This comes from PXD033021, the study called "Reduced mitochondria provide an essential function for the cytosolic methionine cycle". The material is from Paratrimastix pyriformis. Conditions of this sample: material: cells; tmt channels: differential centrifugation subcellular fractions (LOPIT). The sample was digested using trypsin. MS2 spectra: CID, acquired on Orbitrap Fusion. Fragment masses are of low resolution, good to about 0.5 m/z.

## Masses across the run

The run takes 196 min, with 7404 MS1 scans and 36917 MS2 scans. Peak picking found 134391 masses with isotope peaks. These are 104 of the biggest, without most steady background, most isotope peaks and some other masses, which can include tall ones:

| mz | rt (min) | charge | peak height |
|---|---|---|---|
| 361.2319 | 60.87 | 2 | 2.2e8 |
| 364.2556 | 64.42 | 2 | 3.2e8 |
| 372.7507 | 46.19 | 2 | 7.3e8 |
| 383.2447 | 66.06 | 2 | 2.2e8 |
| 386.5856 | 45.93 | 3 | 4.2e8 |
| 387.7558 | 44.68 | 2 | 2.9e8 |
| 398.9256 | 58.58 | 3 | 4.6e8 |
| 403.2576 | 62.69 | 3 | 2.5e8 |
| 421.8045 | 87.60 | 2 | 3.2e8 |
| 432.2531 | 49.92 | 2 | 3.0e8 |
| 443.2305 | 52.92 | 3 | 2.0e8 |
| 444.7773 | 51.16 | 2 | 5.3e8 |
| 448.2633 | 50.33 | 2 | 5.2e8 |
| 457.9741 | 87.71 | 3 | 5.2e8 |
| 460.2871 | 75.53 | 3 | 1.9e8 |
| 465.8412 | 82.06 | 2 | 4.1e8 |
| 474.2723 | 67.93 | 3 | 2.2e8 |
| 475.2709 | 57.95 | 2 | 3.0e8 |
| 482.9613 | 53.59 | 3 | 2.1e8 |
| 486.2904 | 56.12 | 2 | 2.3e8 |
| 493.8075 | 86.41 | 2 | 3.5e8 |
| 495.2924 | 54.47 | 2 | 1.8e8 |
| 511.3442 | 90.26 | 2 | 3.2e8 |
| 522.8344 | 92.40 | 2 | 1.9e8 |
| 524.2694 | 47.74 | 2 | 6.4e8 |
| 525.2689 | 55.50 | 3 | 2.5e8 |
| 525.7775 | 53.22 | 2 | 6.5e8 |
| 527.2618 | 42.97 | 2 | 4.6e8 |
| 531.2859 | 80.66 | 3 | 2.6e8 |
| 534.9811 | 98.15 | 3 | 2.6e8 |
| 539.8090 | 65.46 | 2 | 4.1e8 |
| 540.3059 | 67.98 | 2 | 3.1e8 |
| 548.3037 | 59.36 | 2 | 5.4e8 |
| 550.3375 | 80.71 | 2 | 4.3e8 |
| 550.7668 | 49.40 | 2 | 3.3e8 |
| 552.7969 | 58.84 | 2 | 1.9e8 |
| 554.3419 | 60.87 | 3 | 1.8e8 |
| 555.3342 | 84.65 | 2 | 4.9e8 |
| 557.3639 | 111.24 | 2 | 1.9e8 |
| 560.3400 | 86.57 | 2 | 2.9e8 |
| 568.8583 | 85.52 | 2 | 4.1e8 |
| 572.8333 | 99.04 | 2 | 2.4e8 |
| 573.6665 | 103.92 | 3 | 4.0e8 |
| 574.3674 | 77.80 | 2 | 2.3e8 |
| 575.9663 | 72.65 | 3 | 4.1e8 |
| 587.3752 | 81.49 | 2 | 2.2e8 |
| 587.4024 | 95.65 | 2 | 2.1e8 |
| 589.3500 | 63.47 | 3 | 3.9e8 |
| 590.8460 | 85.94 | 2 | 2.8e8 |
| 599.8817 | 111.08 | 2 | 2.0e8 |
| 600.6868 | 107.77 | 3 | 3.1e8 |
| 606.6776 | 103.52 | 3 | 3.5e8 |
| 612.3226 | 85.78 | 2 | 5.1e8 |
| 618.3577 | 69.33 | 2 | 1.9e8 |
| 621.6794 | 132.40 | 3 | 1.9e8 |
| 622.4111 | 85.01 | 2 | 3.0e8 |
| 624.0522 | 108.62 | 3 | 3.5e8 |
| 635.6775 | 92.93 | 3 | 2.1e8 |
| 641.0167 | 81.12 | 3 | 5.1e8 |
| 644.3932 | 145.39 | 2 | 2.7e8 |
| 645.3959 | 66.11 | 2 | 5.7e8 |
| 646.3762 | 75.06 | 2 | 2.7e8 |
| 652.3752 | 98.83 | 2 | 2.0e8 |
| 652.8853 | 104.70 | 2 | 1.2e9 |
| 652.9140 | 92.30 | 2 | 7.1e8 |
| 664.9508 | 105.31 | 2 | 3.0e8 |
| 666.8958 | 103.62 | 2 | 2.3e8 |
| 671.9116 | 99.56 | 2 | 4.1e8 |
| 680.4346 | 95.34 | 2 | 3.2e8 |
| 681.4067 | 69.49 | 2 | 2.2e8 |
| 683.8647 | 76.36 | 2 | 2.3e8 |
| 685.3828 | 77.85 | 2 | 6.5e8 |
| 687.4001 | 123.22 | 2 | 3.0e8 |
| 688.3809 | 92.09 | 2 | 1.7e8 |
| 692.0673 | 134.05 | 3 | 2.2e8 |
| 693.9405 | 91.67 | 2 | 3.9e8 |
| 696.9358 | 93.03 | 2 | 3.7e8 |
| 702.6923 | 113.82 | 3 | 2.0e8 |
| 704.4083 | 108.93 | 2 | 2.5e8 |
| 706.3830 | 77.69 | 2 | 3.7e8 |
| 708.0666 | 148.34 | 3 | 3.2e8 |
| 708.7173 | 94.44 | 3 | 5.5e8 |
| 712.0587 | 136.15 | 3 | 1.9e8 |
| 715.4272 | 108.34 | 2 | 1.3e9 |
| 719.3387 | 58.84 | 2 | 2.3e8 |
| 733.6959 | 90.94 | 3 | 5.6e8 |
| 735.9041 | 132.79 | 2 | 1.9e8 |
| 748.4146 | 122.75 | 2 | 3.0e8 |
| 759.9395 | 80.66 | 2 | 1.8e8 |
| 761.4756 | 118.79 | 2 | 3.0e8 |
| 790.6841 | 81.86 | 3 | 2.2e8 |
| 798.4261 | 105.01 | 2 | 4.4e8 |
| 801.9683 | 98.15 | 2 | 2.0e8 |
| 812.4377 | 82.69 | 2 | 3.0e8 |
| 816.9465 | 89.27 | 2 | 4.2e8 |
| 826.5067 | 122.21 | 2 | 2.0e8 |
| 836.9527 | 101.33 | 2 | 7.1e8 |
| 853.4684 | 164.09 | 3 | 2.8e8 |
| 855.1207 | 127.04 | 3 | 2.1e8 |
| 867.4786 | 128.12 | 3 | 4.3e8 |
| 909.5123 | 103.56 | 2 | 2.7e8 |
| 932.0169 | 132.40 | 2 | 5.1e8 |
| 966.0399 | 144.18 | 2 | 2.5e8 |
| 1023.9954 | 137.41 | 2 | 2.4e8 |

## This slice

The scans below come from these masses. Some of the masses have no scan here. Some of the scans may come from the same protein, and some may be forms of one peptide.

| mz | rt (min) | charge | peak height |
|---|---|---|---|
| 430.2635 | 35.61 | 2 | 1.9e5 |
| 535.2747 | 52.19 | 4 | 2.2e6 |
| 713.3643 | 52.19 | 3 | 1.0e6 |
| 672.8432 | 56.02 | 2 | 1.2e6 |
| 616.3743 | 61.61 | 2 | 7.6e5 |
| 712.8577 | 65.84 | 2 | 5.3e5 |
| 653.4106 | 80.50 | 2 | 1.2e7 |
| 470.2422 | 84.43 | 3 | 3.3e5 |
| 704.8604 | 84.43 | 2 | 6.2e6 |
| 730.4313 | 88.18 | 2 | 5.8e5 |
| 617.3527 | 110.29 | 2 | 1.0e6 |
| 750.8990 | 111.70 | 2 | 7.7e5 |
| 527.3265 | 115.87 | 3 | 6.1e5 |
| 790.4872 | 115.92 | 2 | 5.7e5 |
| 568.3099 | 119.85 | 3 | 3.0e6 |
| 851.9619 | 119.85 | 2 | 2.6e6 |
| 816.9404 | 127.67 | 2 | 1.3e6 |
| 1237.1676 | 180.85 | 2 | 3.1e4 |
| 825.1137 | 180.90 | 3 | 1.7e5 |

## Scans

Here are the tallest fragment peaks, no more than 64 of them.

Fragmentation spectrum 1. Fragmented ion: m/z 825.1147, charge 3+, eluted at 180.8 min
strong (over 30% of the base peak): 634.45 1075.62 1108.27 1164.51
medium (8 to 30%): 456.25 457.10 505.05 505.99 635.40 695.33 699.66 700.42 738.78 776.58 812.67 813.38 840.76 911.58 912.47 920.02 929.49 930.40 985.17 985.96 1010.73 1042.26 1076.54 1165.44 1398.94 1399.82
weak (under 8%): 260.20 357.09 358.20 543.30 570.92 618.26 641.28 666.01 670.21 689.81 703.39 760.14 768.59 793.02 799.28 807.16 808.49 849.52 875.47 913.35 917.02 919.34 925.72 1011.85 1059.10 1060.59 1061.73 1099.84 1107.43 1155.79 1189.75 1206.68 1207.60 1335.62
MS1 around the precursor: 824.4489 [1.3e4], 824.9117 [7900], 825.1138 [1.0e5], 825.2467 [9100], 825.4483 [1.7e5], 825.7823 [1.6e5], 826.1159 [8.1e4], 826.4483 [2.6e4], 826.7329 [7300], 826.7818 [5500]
Likeliest peptide: (+229.16)-VAIIGEVVQEMPTTSAINMIQ, 0.90
From: Uncharacterized protein (PAPYR_757, A0ABQ8UYV0)
Annotation:
| m/z | ion |
|---|---|
| 634.45 | b10++ |
| 1164.51 | b20++ |
| 1075.62 | y10 |
| 776.58 | y7 |
| 985.17 | b17++ |
| 505.99 | b8++ |
| 1076.54 | y10 iso1 |
| 840.76 | b14-H2O++ |
| 1010.73 | b8 |
| 1398.94 | b11 |
| 1399.82 | b11 iso1 |
| 812.67 | b6 |
| 911.58 | b7 |
| 1042.26 | b18++ |
| 1011.85 | b8 iso1 |
| 260.20 | y2 |
| 1206.68 | y11 |
| 799.28 | b13++ |
| 1335.62 | y12 |
| 849.52 | b14++ |

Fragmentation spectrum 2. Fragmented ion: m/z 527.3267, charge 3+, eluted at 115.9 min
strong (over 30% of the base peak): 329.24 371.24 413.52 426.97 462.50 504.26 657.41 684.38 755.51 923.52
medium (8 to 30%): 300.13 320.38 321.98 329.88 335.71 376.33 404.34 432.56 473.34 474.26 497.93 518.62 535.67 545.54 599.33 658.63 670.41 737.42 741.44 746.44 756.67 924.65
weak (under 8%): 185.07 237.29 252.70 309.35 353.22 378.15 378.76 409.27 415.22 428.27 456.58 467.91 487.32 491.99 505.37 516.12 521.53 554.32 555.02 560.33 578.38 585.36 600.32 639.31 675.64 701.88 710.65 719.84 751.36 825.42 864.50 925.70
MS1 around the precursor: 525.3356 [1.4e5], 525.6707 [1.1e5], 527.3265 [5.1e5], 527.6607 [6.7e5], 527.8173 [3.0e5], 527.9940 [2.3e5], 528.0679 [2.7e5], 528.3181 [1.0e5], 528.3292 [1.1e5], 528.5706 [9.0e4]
Likeliest peptide: (+229.16)-MAIPLPAPSPK(+229.16), 0.99
From: U3 small nucleolar RNA-associated protein 5 (PAPYR_4432, A0ABQ8UPP3)
Annotation:
| m/z | ion |
|---|---|
| 413.52 | y6++ |
| 329.24 | y4++ |
| 462.50 | b7++ |
| 755.51 | b5 |
| 657.41 | y4 |
| 923.52 | b7 |
| 426.97 | b6++ |
| 473.34 | y2 |
| 376.33 | y1 |
| 756.67 | b5 iso1 |
| 545.54 | b9-H2O++ or b3 |
| 924.65 | b7 iso1 |
| 518.62 | y8++ |
| 404.34 | a2 or y6-H2O++ |
| 474.26 | y2 iso1 |
| 560.33 | y3 |
| 554.32 | b9++ |
| 237.29 | y2++ |

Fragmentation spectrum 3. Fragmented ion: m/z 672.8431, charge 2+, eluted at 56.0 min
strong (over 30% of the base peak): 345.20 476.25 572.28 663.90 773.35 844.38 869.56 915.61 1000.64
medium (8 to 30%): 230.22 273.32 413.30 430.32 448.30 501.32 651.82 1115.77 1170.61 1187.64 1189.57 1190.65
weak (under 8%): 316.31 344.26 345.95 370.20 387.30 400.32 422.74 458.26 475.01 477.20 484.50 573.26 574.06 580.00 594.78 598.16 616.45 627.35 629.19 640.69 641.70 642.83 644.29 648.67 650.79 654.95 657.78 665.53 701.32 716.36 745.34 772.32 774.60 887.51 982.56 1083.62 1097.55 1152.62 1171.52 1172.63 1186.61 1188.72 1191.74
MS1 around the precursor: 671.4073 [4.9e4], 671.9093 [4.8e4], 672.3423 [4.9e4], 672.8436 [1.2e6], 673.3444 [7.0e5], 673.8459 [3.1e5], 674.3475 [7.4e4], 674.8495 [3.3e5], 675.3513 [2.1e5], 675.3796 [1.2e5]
Likeliest peptide: (+229.16)-DMPAEAAPASR, 0.99
From: U3 small nucleolar RNA-associated protein 5 (PAPYR_4432, A0ABQ8UPP3)
Annotation:
| m/z | ion |
|---|---|
| 869.56 | y9 |
| 915.61 | b7 |
| 345.20 | b1 |
| 572.28 | y6 |
| 1000.64 | y10 |
| 476.25 | b2 |
| 663.90 | prec-H2O++ |
| 773.35 | b5 |
| 844.38 | b6 |
| 448.30 | a2 |
| 413.30 | y4-NH3 |
| 430.32 | y4 |
| 1170.61 | b10 |
| 501.32 | y5 |
| 644.29 | b4 |
| 1083.62 | b9 |
| 701.32 | y7 |
| 772.32 | y8 |
| 887.51 | a7 |
| 477.20 | b2 iso1 |
| 458.26 | b2-H2O |
| 1152.62 | b10-H2O |
| 616.45 | a4 |
| 1171.52 | b10 iso1 |
| 982.56 | y10-H2O |

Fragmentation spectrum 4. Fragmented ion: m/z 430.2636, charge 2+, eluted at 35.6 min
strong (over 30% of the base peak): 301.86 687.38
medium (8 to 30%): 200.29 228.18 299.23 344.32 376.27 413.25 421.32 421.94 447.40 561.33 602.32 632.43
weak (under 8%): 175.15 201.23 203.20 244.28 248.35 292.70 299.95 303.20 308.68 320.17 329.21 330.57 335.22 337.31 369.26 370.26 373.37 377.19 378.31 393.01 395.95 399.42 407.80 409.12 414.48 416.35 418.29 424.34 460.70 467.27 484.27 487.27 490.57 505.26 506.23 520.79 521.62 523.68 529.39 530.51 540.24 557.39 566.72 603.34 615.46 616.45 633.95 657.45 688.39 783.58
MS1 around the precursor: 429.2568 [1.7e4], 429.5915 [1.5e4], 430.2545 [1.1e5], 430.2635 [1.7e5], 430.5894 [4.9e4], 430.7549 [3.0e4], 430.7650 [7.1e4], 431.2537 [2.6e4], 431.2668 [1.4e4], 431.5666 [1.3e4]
Likeliest peptide: GAVANAK(+229.16), 0.90
From: Uncharacterized protein (PAPYR_757, A0ABQ8UYV0)
Annotation:
| m/z | ion |
|---|---|
| 632.43 | y4 |
| 561.33 | y3 |
| 421.32 | prec-H2O++ |
| 228.18 | b3 |
| 376.27 | y1 |
| 413.25 | b5 |
| 299.23 | b4 |
| 447.40 | y2 |
| 200.29 | a3 |
| 484.27 | b6 |
| 467.27 | b6-NH3 |
| 377.19 | y1 iso1 |

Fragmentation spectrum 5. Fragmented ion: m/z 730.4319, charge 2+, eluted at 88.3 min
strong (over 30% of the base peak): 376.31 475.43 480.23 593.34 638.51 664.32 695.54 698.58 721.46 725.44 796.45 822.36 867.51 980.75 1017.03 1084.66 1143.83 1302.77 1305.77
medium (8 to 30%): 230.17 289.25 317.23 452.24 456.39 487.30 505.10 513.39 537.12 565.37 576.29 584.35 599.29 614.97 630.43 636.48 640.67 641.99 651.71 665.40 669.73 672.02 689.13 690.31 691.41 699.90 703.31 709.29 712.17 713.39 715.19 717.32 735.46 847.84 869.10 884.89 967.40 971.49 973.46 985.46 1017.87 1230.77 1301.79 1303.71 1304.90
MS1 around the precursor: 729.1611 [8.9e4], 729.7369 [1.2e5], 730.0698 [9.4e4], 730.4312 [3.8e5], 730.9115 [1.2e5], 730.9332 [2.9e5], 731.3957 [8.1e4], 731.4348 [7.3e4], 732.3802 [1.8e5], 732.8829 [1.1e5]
Likeliest peptide: (+229.16)-SYIAASYVK(+229.16), 0.99
From: folate gamma-glutamyl hydrolase (PAPYR_5214, A0ABQ8UKI0)
Annotation:
| m/z | ion |
|---|---|
| 664.32 | b4 |
| 721.46 | prec-H2O++ |
| 867.51 | y6 |
| 593.34 | b3 |
| 796.45 | y5 |
| 376.31 | y1 |
| 480.23 | b2 |
| 1084.66 | b8 |
| 475.43 | y2 |
| 638.51 | y3 |
| 822.36 | b6 |
| 980.75 | y7 |
| 725.44 | y4 |
| 1143.83 | y8 |
| 985.46 | b7 |
| 565.37 | a3 |
| 967.40 | b7-H2O |
| 317.23 | b1 |
| 717.32 | b5-H2O |
| 665.40 | b4 iso1 |
| 289.25 | a1 |
| 452.24 | a2 |
| 735.46 | b5 |

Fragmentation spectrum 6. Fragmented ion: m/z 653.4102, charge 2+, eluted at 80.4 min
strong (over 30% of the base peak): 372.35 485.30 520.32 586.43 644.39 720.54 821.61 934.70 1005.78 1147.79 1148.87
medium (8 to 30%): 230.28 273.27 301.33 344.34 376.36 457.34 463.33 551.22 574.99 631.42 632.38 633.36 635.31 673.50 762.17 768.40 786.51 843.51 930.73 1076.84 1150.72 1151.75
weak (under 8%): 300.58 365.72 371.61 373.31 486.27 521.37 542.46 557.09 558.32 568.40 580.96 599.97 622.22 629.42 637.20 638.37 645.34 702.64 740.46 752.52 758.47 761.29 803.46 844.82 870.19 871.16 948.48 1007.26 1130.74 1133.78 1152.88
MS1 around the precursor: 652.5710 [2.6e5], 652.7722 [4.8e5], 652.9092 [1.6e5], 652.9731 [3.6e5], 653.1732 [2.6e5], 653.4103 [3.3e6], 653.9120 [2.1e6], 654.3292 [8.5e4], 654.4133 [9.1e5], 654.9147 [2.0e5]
Likeliest peptide: (+229.16)-AAITSLGSK(+229.16), 0.99
From: Uncharacterized protein (PAPYR_757, A0ABQ8UYV0)
Annotation:
| m/z | ion |
|---|---|
| 821.61 | y6 |
| 520.32 | y3 |
| 485.30 | b3 |
| 372.35 | b2 |
| 720.54 | y5 |
| 1005.78 | y8 |
| 934.70 | y7 |
| 644.39 | prec-H2O++ |
| 586.43 | b4 |
| 301.33 | b1 |
| 633.36 | y4 |
| 673.50 | b5 |
| 786.51 | b6 |
| 376.36 | y1 |
| 463.33 | y2 |
| 843.51 | b7 |
| 457.34 | a3 |
| 273.27 | a1 |
| 930.73 | b8 |
| 344.34 | a2 |
| 568.40 | b4-H2O |
| 486.27 | b3 iso1 |
| 521.37 | y3 iso1 |
| 702.64 | y5-H2O |
| 373.31 | b2 iso1 |

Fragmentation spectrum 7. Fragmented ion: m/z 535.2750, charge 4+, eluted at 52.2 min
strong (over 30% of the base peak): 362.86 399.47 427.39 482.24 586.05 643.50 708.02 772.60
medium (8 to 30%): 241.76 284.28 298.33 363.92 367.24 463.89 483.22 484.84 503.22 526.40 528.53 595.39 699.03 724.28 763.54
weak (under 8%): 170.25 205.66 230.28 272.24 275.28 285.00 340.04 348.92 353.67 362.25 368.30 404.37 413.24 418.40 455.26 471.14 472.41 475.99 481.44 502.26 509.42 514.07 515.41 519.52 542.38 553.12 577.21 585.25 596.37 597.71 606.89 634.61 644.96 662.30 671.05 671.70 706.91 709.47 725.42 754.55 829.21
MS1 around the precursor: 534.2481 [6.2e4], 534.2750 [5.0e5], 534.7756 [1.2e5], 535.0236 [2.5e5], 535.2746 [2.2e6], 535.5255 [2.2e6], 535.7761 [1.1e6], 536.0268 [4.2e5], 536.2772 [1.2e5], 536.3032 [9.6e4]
Likeliest peptide: (+229.16)-HDLEEDDEEAPK(+229.16)PR, 0.99
From: U3 small nucleolar RNA-associated protein 5 (PAPYR_4432, A0ABQ8UPP3)
Annotation:
| m/z | ion |
|---|---|
| 708.02 | y10++ |
| 643.50 | y9++ |
| 772.60 | y11++ |
| 362.86 | b4++ |
| 399.47 | y5++ |
| 586.05 | y8++ |
| 482.24 | b2 |
| 427.39 | b5++ |
| 528.53 | y7++ |
| 298.33 | b3++ |
| 463.89 | y6++ |
| 763.54 | y11-H2O++ |
| 484.84 | b6++ |
| 595.39 | b3 |
| 699.03 | y10-H2O++ |
| 241.76 | b2++ |
| 724.28 | b4 |
| 367.24 | b1 |
| 483.22 | b2 iso1 |
| 606.89 | b8++ |
| 706.91 | b10++ |
| 725.42 | b4 iso1 |
| 709.47 | y4-NH3 |
| 596.37 | b3 iso1 |
| 542.38 | b7++ |
| 272.24 | y2 |
| 368.30 | b1 iso1 |

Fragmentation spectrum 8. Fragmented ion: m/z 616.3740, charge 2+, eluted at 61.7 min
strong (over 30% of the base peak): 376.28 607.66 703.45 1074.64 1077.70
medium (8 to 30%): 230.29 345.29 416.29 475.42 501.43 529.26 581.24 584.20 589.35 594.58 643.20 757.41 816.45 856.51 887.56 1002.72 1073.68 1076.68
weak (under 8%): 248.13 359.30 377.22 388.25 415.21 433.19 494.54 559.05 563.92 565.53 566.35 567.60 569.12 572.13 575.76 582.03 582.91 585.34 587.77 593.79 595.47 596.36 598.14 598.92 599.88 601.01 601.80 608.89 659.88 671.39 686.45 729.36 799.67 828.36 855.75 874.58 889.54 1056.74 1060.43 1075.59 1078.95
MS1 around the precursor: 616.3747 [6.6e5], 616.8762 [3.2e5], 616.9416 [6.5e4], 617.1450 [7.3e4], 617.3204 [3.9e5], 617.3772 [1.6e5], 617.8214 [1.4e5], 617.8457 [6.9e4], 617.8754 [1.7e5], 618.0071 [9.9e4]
Likeliest peptide: (+229.16)-DAINNVK(+229.16), 0.99
From: Uncharacterized protein (PAPYR_757, A0ABQ8UYV0)
Annotation:
| m/z | ion |
|---|---|
| 607.66 | prec-H2O++ |
| 703.45 | y4 |
| 376.28 | y1 |
| 345.29 | b1 |
| 887.56 | y6 |
| 416.29 | b2 |
| 529.26 | b3 |
| 589.35 | y3 |
| 856.51 | b6 |
| 816.45 | y5 |
| 757.41 | b5 |
| 475.42 | y2 |
| 501.43 | a3 |
| 686.45 | y4-NH3 |
| 377.22 | y1 iso1 |
| 388.25 | a2 |
| 359.30 | y1-NH3 |

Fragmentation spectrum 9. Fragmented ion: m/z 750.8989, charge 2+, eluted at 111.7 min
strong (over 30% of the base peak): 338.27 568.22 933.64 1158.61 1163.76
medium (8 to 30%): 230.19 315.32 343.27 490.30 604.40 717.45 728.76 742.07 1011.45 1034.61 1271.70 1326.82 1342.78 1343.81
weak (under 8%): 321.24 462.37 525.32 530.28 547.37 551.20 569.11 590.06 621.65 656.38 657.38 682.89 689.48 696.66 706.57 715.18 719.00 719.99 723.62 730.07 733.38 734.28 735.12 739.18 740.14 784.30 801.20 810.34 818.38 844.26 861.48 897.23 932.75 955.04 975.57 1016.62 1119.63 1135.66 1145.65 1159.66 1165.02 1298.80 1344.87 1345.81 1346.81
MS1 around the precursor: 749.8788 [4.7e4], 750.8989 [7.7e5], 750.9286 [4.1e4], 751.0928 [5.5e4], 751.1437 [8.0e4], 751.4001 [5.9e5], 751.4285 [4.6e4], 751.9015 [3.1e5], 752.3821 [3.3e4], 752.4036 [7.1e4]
Likeliest peptide: (+229.16)-LFGGLTDTEYR, 0.99
From: folate gamma-glutamyl hydrolase (PAPYR_5214, A0ABQ8UKI0)
Annotation:
| m/z | ion |
|---|---|
| 933.64 | b7 |
| 568.22 | y4 |
| 1163.76 | b9 |
| 338.27 | y2 |
| 1158.61 | y10 |
| 742.07 | prec-H2O++ |
| 1011.45 | y9 |
| 343.27 | b1 |
| 717.45 | b5 |
| 1326.82 | b10 |
| 315.32 | a1 |
| 490.30 | b2 |
| 1034.61 | b8 |
| 604.40 | b4 |
| 321.24 | y2-NH3 |
| 569.11 | y4 iso1 |
| 818.38 | b6 |
| 462.37 | a2 |
| 1159.66 | y10 iso1 |
| 547.37 | b3 |
| 784.30 | y6 |
| 1145.65 | b9-H2O |
| 1135.66 | a9 |
| 689.48 | a5 |
| 551.20 | y4-NH3 |
| 1016.62 | b8-H2O |
| 1298.80 | a10 |

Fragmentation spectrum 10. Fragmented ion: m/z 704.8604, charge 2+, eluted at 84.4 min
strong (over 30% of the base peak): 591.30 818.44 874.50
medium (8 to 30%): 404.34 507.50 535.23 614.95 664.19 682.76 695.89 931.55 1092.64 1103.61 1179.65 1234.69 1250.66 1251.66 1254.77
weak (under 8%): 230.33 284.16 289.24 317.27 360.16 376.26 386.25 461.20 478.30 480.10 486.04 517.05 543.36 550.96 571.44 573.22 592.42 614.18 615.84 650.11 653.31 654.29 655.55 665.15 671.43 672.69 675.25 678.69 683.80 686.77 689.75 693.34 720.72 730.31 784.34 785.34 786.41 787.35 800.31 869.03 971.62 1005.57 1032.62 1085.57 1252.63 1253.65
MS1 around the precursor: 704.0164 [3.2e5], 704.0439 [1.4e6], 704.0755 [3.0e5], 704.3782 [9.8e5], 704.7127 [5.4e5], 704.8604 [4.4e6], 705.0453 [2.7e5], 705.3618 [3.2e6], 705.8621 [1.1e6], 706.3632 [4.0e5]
Likeliest peptide: (+229.16)-SSMPADITAMR, 0.99
From: Uncharacterized protein (PAPYR_757, A0ABQ8UYV0)
Annotation:
| m/z | ion |
|---|---|
| 818.44 | b6 |
| 591.30 | y5 |
| 874.50 | y8 |
| 535.23 | b3 |
| 695.89 | prec-H2O++ |
| 404.34 | b2 |
| 1092.64 | y10 |
| 931.55 | b7 |
| 1234.69 | b10 |
| 1103.61 | b9 |
| 1005.57 | y9 |
| 1032.62 | b8 |
| 317.27 | b1 |
| 592.42 | y5 iso1 |
| 376.26 | a2 |
| 478.30 | y4 |
| 386.25 | b2-H2O |
| 360.16 | y3-NH3 |
| 1085.57 | b9-H2O |
| 461.20 | y4-NH3 |

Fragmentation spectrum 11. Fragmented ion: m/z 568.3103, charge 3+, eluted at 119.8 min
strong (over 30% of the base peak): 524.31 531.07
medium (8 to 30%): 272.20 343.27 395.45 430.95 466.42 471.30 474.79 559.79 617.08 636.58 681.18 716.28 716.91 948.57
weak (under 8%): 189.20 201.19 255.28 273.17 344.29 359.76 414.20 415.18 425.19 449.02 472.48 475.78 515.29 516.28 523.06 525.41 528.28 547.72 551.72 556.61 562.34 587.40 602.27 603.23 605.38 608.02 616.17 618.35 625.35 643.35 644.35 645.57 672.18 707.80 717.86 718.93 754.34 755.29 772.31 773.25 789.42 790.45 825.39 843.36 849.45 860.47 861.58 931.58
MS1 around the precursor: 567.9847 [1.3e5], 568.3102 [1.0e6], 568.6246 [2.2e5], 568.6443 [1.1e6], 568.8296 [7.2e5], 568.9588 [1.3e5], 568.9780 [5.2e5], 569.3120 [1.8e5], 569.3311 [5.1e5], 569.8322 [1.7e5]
Likeliest peptide: (+229.16)-MPFLAAAEATGAAPR, 0.90
From: U3 small nucleolar RNA-associated protein 5 (PAPYR_4432, A0ABQ8UPP3)
Annotation:
| m/z | ion |
|---|---|
| 531.07 | b8++ |
| 681.18 | b12++ |
| 617.08 | b10++ |
| 466.42 | b7++ |
| 636.58 | b11-H2O++ |
| 471.30 | y5 |
| 430.95 | b6++ |
| 272.20 | y2 |
| 343.27 | y3 |
| 395.45 | b5++ |
| 716.28 | b13++ |
| 414.20 | y4 |
| 472.48 | y5 iso1 |
| 643.35 | y7 |
| 789.42 | b5 |
| 645.57 | b11++ |
| 625.35 | y7-H2O |
| 860.47 | b6 |
| 772.31 | y8 |
| 608.02 | b10-H2O++ |
| 587.40 | b3-H2O |
| 562.34 | prec-H2O+++ |
| 861.58 | b6 iso1 |
| 790.45 | b5 iso1 |
| 773.25 | y8 iso1 |
| 931.58 | b7 |
| 415.18 | y4 iso1 |
| 644.35 | y7 iso1 |

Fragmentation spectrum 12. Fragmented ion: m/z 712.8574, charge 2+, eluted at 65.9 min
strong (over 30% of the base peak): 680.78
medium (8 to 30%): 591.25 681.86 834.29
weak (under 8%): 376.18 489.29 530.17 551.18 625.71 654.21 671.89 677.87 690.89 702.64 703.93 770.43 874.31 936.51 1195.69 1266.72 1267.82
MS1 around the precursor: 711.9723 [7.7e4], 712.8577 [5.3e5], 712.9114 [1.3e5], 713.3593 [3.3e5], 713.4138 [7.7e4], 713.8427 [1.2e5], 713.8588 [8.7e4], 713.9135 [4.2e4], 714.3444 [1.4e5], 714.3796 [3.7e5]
Relative to scan 10, this peptide measures about 15.99 Da heavier. Recurring here: scan 10's y5. Shifted by that mass: that scan's b3 to 551.18, b6 to 834.29.
Likeliest peptide: (+229.16)-SSM(+15.99)PADITAMR, 0.60
From: Uncharacterized protein (PAPYR_757, A0ABQ8UYV0), if the peptide is right
Annotation:
| m/z | ion |
|---|---|
| 834.29 | b6 |
| 591.25 | y5 |
| 703.93 | prec-H2O++ |
| 376.18 | a2 |
| 551.18 | b3 |

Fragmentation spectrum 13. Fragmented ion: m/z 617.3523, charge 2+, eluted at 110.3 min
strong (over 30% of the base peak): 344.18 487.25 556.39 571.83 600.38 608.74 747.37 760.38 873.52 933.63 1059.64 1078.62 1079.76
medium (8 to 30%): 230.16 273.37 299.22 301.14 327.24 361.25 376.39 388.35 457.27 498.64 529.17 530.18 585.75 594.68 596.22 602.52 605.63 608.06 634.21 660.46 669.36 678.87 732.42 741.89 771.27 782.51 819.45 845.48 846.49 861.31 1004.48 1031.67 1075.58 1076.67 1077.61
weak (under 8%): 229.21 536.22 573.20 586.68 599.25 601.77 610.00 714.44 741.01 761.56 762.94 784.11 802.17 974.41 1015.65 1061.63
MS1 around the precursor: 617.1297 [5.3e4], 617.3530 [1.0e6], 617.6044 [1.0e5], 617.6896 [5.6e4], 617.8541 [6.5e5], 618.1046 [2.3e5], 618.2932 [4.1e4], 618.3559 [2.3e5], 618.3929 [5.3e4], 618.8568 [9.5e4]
Likeliest peptide: (+229.16)-ASVLC(+57.02)IWR, 0.99
From: U3 small nucleolar RNA-associated protein 5 (PAPYR_4432, A0ABQ8UPP3)
Annotation:
| m/z | ion |
|---|---|
| 873.52 | b6 |
| 933.63 | y7 |
| 760.38 | b5 |
| 747.37 | y5 |
| 600.38 | b4 |
| 608.74 | prec-H2O++ |
| 487.25 | b3 |
| 344.18 | y2-NH3 |
| 1059.64 | b7 |
| 301.14 | b1 |
| 388.35 | b2 |
| 846.49 | y6 |
| 634.21 | y4 |
| 845.48 | a6 |
| 457.27 | y3-NH3 |
| 361.25 | y2 |
| 732.42 | a5 |
| 761.56 | b5 iso1 |

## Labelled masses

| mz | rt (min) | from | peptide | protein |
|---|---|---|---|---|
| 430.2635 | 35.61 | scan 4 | GAVANAK(+229.16) | Uncharacterized protein (A0ABQ8UYV0) |
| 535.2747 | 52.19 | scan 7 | (+229.16)-HDLEEDDEEAPK(+229.16)PR | U3 small nucleolar RNA-associated protein 5 (A0ABQ8UPP3) |
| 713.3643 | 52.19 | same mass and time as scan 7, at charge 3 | (+229.16)-HDLEEDDEEAPK(+229.16)PR | U3 small nucleolar RNA-associated protein 5 (A0ABQ8UPP3) |
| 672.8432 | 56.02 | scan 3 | (+229.16)-DMPAEAAPASR | U3 small nucleolar RNA-associated protein 5 (A0ABQ8UPP3) |
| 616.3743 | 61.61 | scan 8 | (+229.16)-DAINNVK(+229.16) | Uncharacterized protein (A0ABQ8UYV0) |
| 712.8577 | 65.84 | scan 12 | (+229.16)-SSM(+15.99)PADITAMR (uncertain) | Uncharacterized protein (A0ABQ8UYV0), if the peptide is right |
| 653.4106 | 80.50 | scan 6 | (+229.16)-AAITSLGSK(+229.16) | Uncharacterized protein (A0ABQ8UYV0) |
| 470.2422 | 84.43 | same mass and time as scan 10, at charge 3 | (+229.16)-SSMPADITAMR | Uncharacterized protein (A0ABQ8UYV0) |
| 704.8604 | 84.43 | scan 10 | (+229.16)-SSMPADITAMR | Uncharacterized protein (A0ABQ8UYV0) |
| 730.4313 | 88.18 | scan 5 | (+229.16)-SYIAASYVK(+229.16) | folate gamma-glutamyl hydrolase (A0ABQ8UKI0) |
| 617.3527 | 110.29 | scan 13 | (+229.16)-ASVLC(+57.02)IWR | U3 small nucleolar RNA-associated protein 5 (A0ABQ8UPP3) |
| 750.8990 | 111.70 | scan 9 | (+229.16)-LFGGLTDTEYR | folate gamma-glutamyl hydrolase (A0ABQ8UKI0) |
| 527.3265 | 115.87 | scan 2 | (+229.16)-MAIPLPAPSPK(+229.16) | U3 small nucleolar RNA-associated protein 5 (A0ABQ8UPP3) |
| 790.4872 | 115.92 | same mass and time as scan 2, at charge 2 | (+229.16)-MAIPLPAPSPK(+229.16) | U3 small nucleolar RNA-associated protein 5 (A0ABQ8UPP3) |
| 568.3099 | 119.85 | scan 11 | (+229.16)-MPFLAAAEATGAAPR | U3 small nucleolar RNA-associated protein 5 (A0ABQ8UPP3) |
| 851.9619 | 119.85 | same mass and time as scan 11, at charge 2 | (+229.16)-MPFLAAAEATGAAPR | U3 small nucleolar RNA-associated protein 5 (A0ABQ8UPP3) |
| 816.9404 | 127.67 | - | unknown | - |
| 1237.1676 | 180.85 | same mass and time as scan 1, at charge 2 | (+229.16)-VAIIGEVVQEMPTTSAINMIQ | Uncharacterized protein (A0ABQ8UYV0) |
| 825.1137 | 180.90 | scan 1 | (+229.16)-VAIIGEVVQEMPTTSAINMIQ | Uncharacterized protein (A0ABQ8UYV0) |

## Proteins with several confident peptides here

- Scans 1, 4, 6, 8 and 10: 5 peptides of Uncharacterized protein (PAPYR_757, A0ABQ8UYV0). These scans cover residues 126-146, 336-346, 740-746, 780-788 and 899-905 of its 1411 residues. Scan 12 may belong here too.
- Scans 2, 3, 7, 11 and 13: 5 peptides of U3 small nucleolar RNA-associated protein 5 (PAPYR_4432, A0ABQ8UPP3). These scans cover residues 236-243, 331-341, 387-401, 713-723 and 754-767 of its 883 residues.
- Scans 5 and 9: 2 peptides of folate gamma-glutamyl hydrolase (PAPYR_5214, A0ABQ8UKI0). These scans cover residues 39-47 and 157-167 of its 303 residues.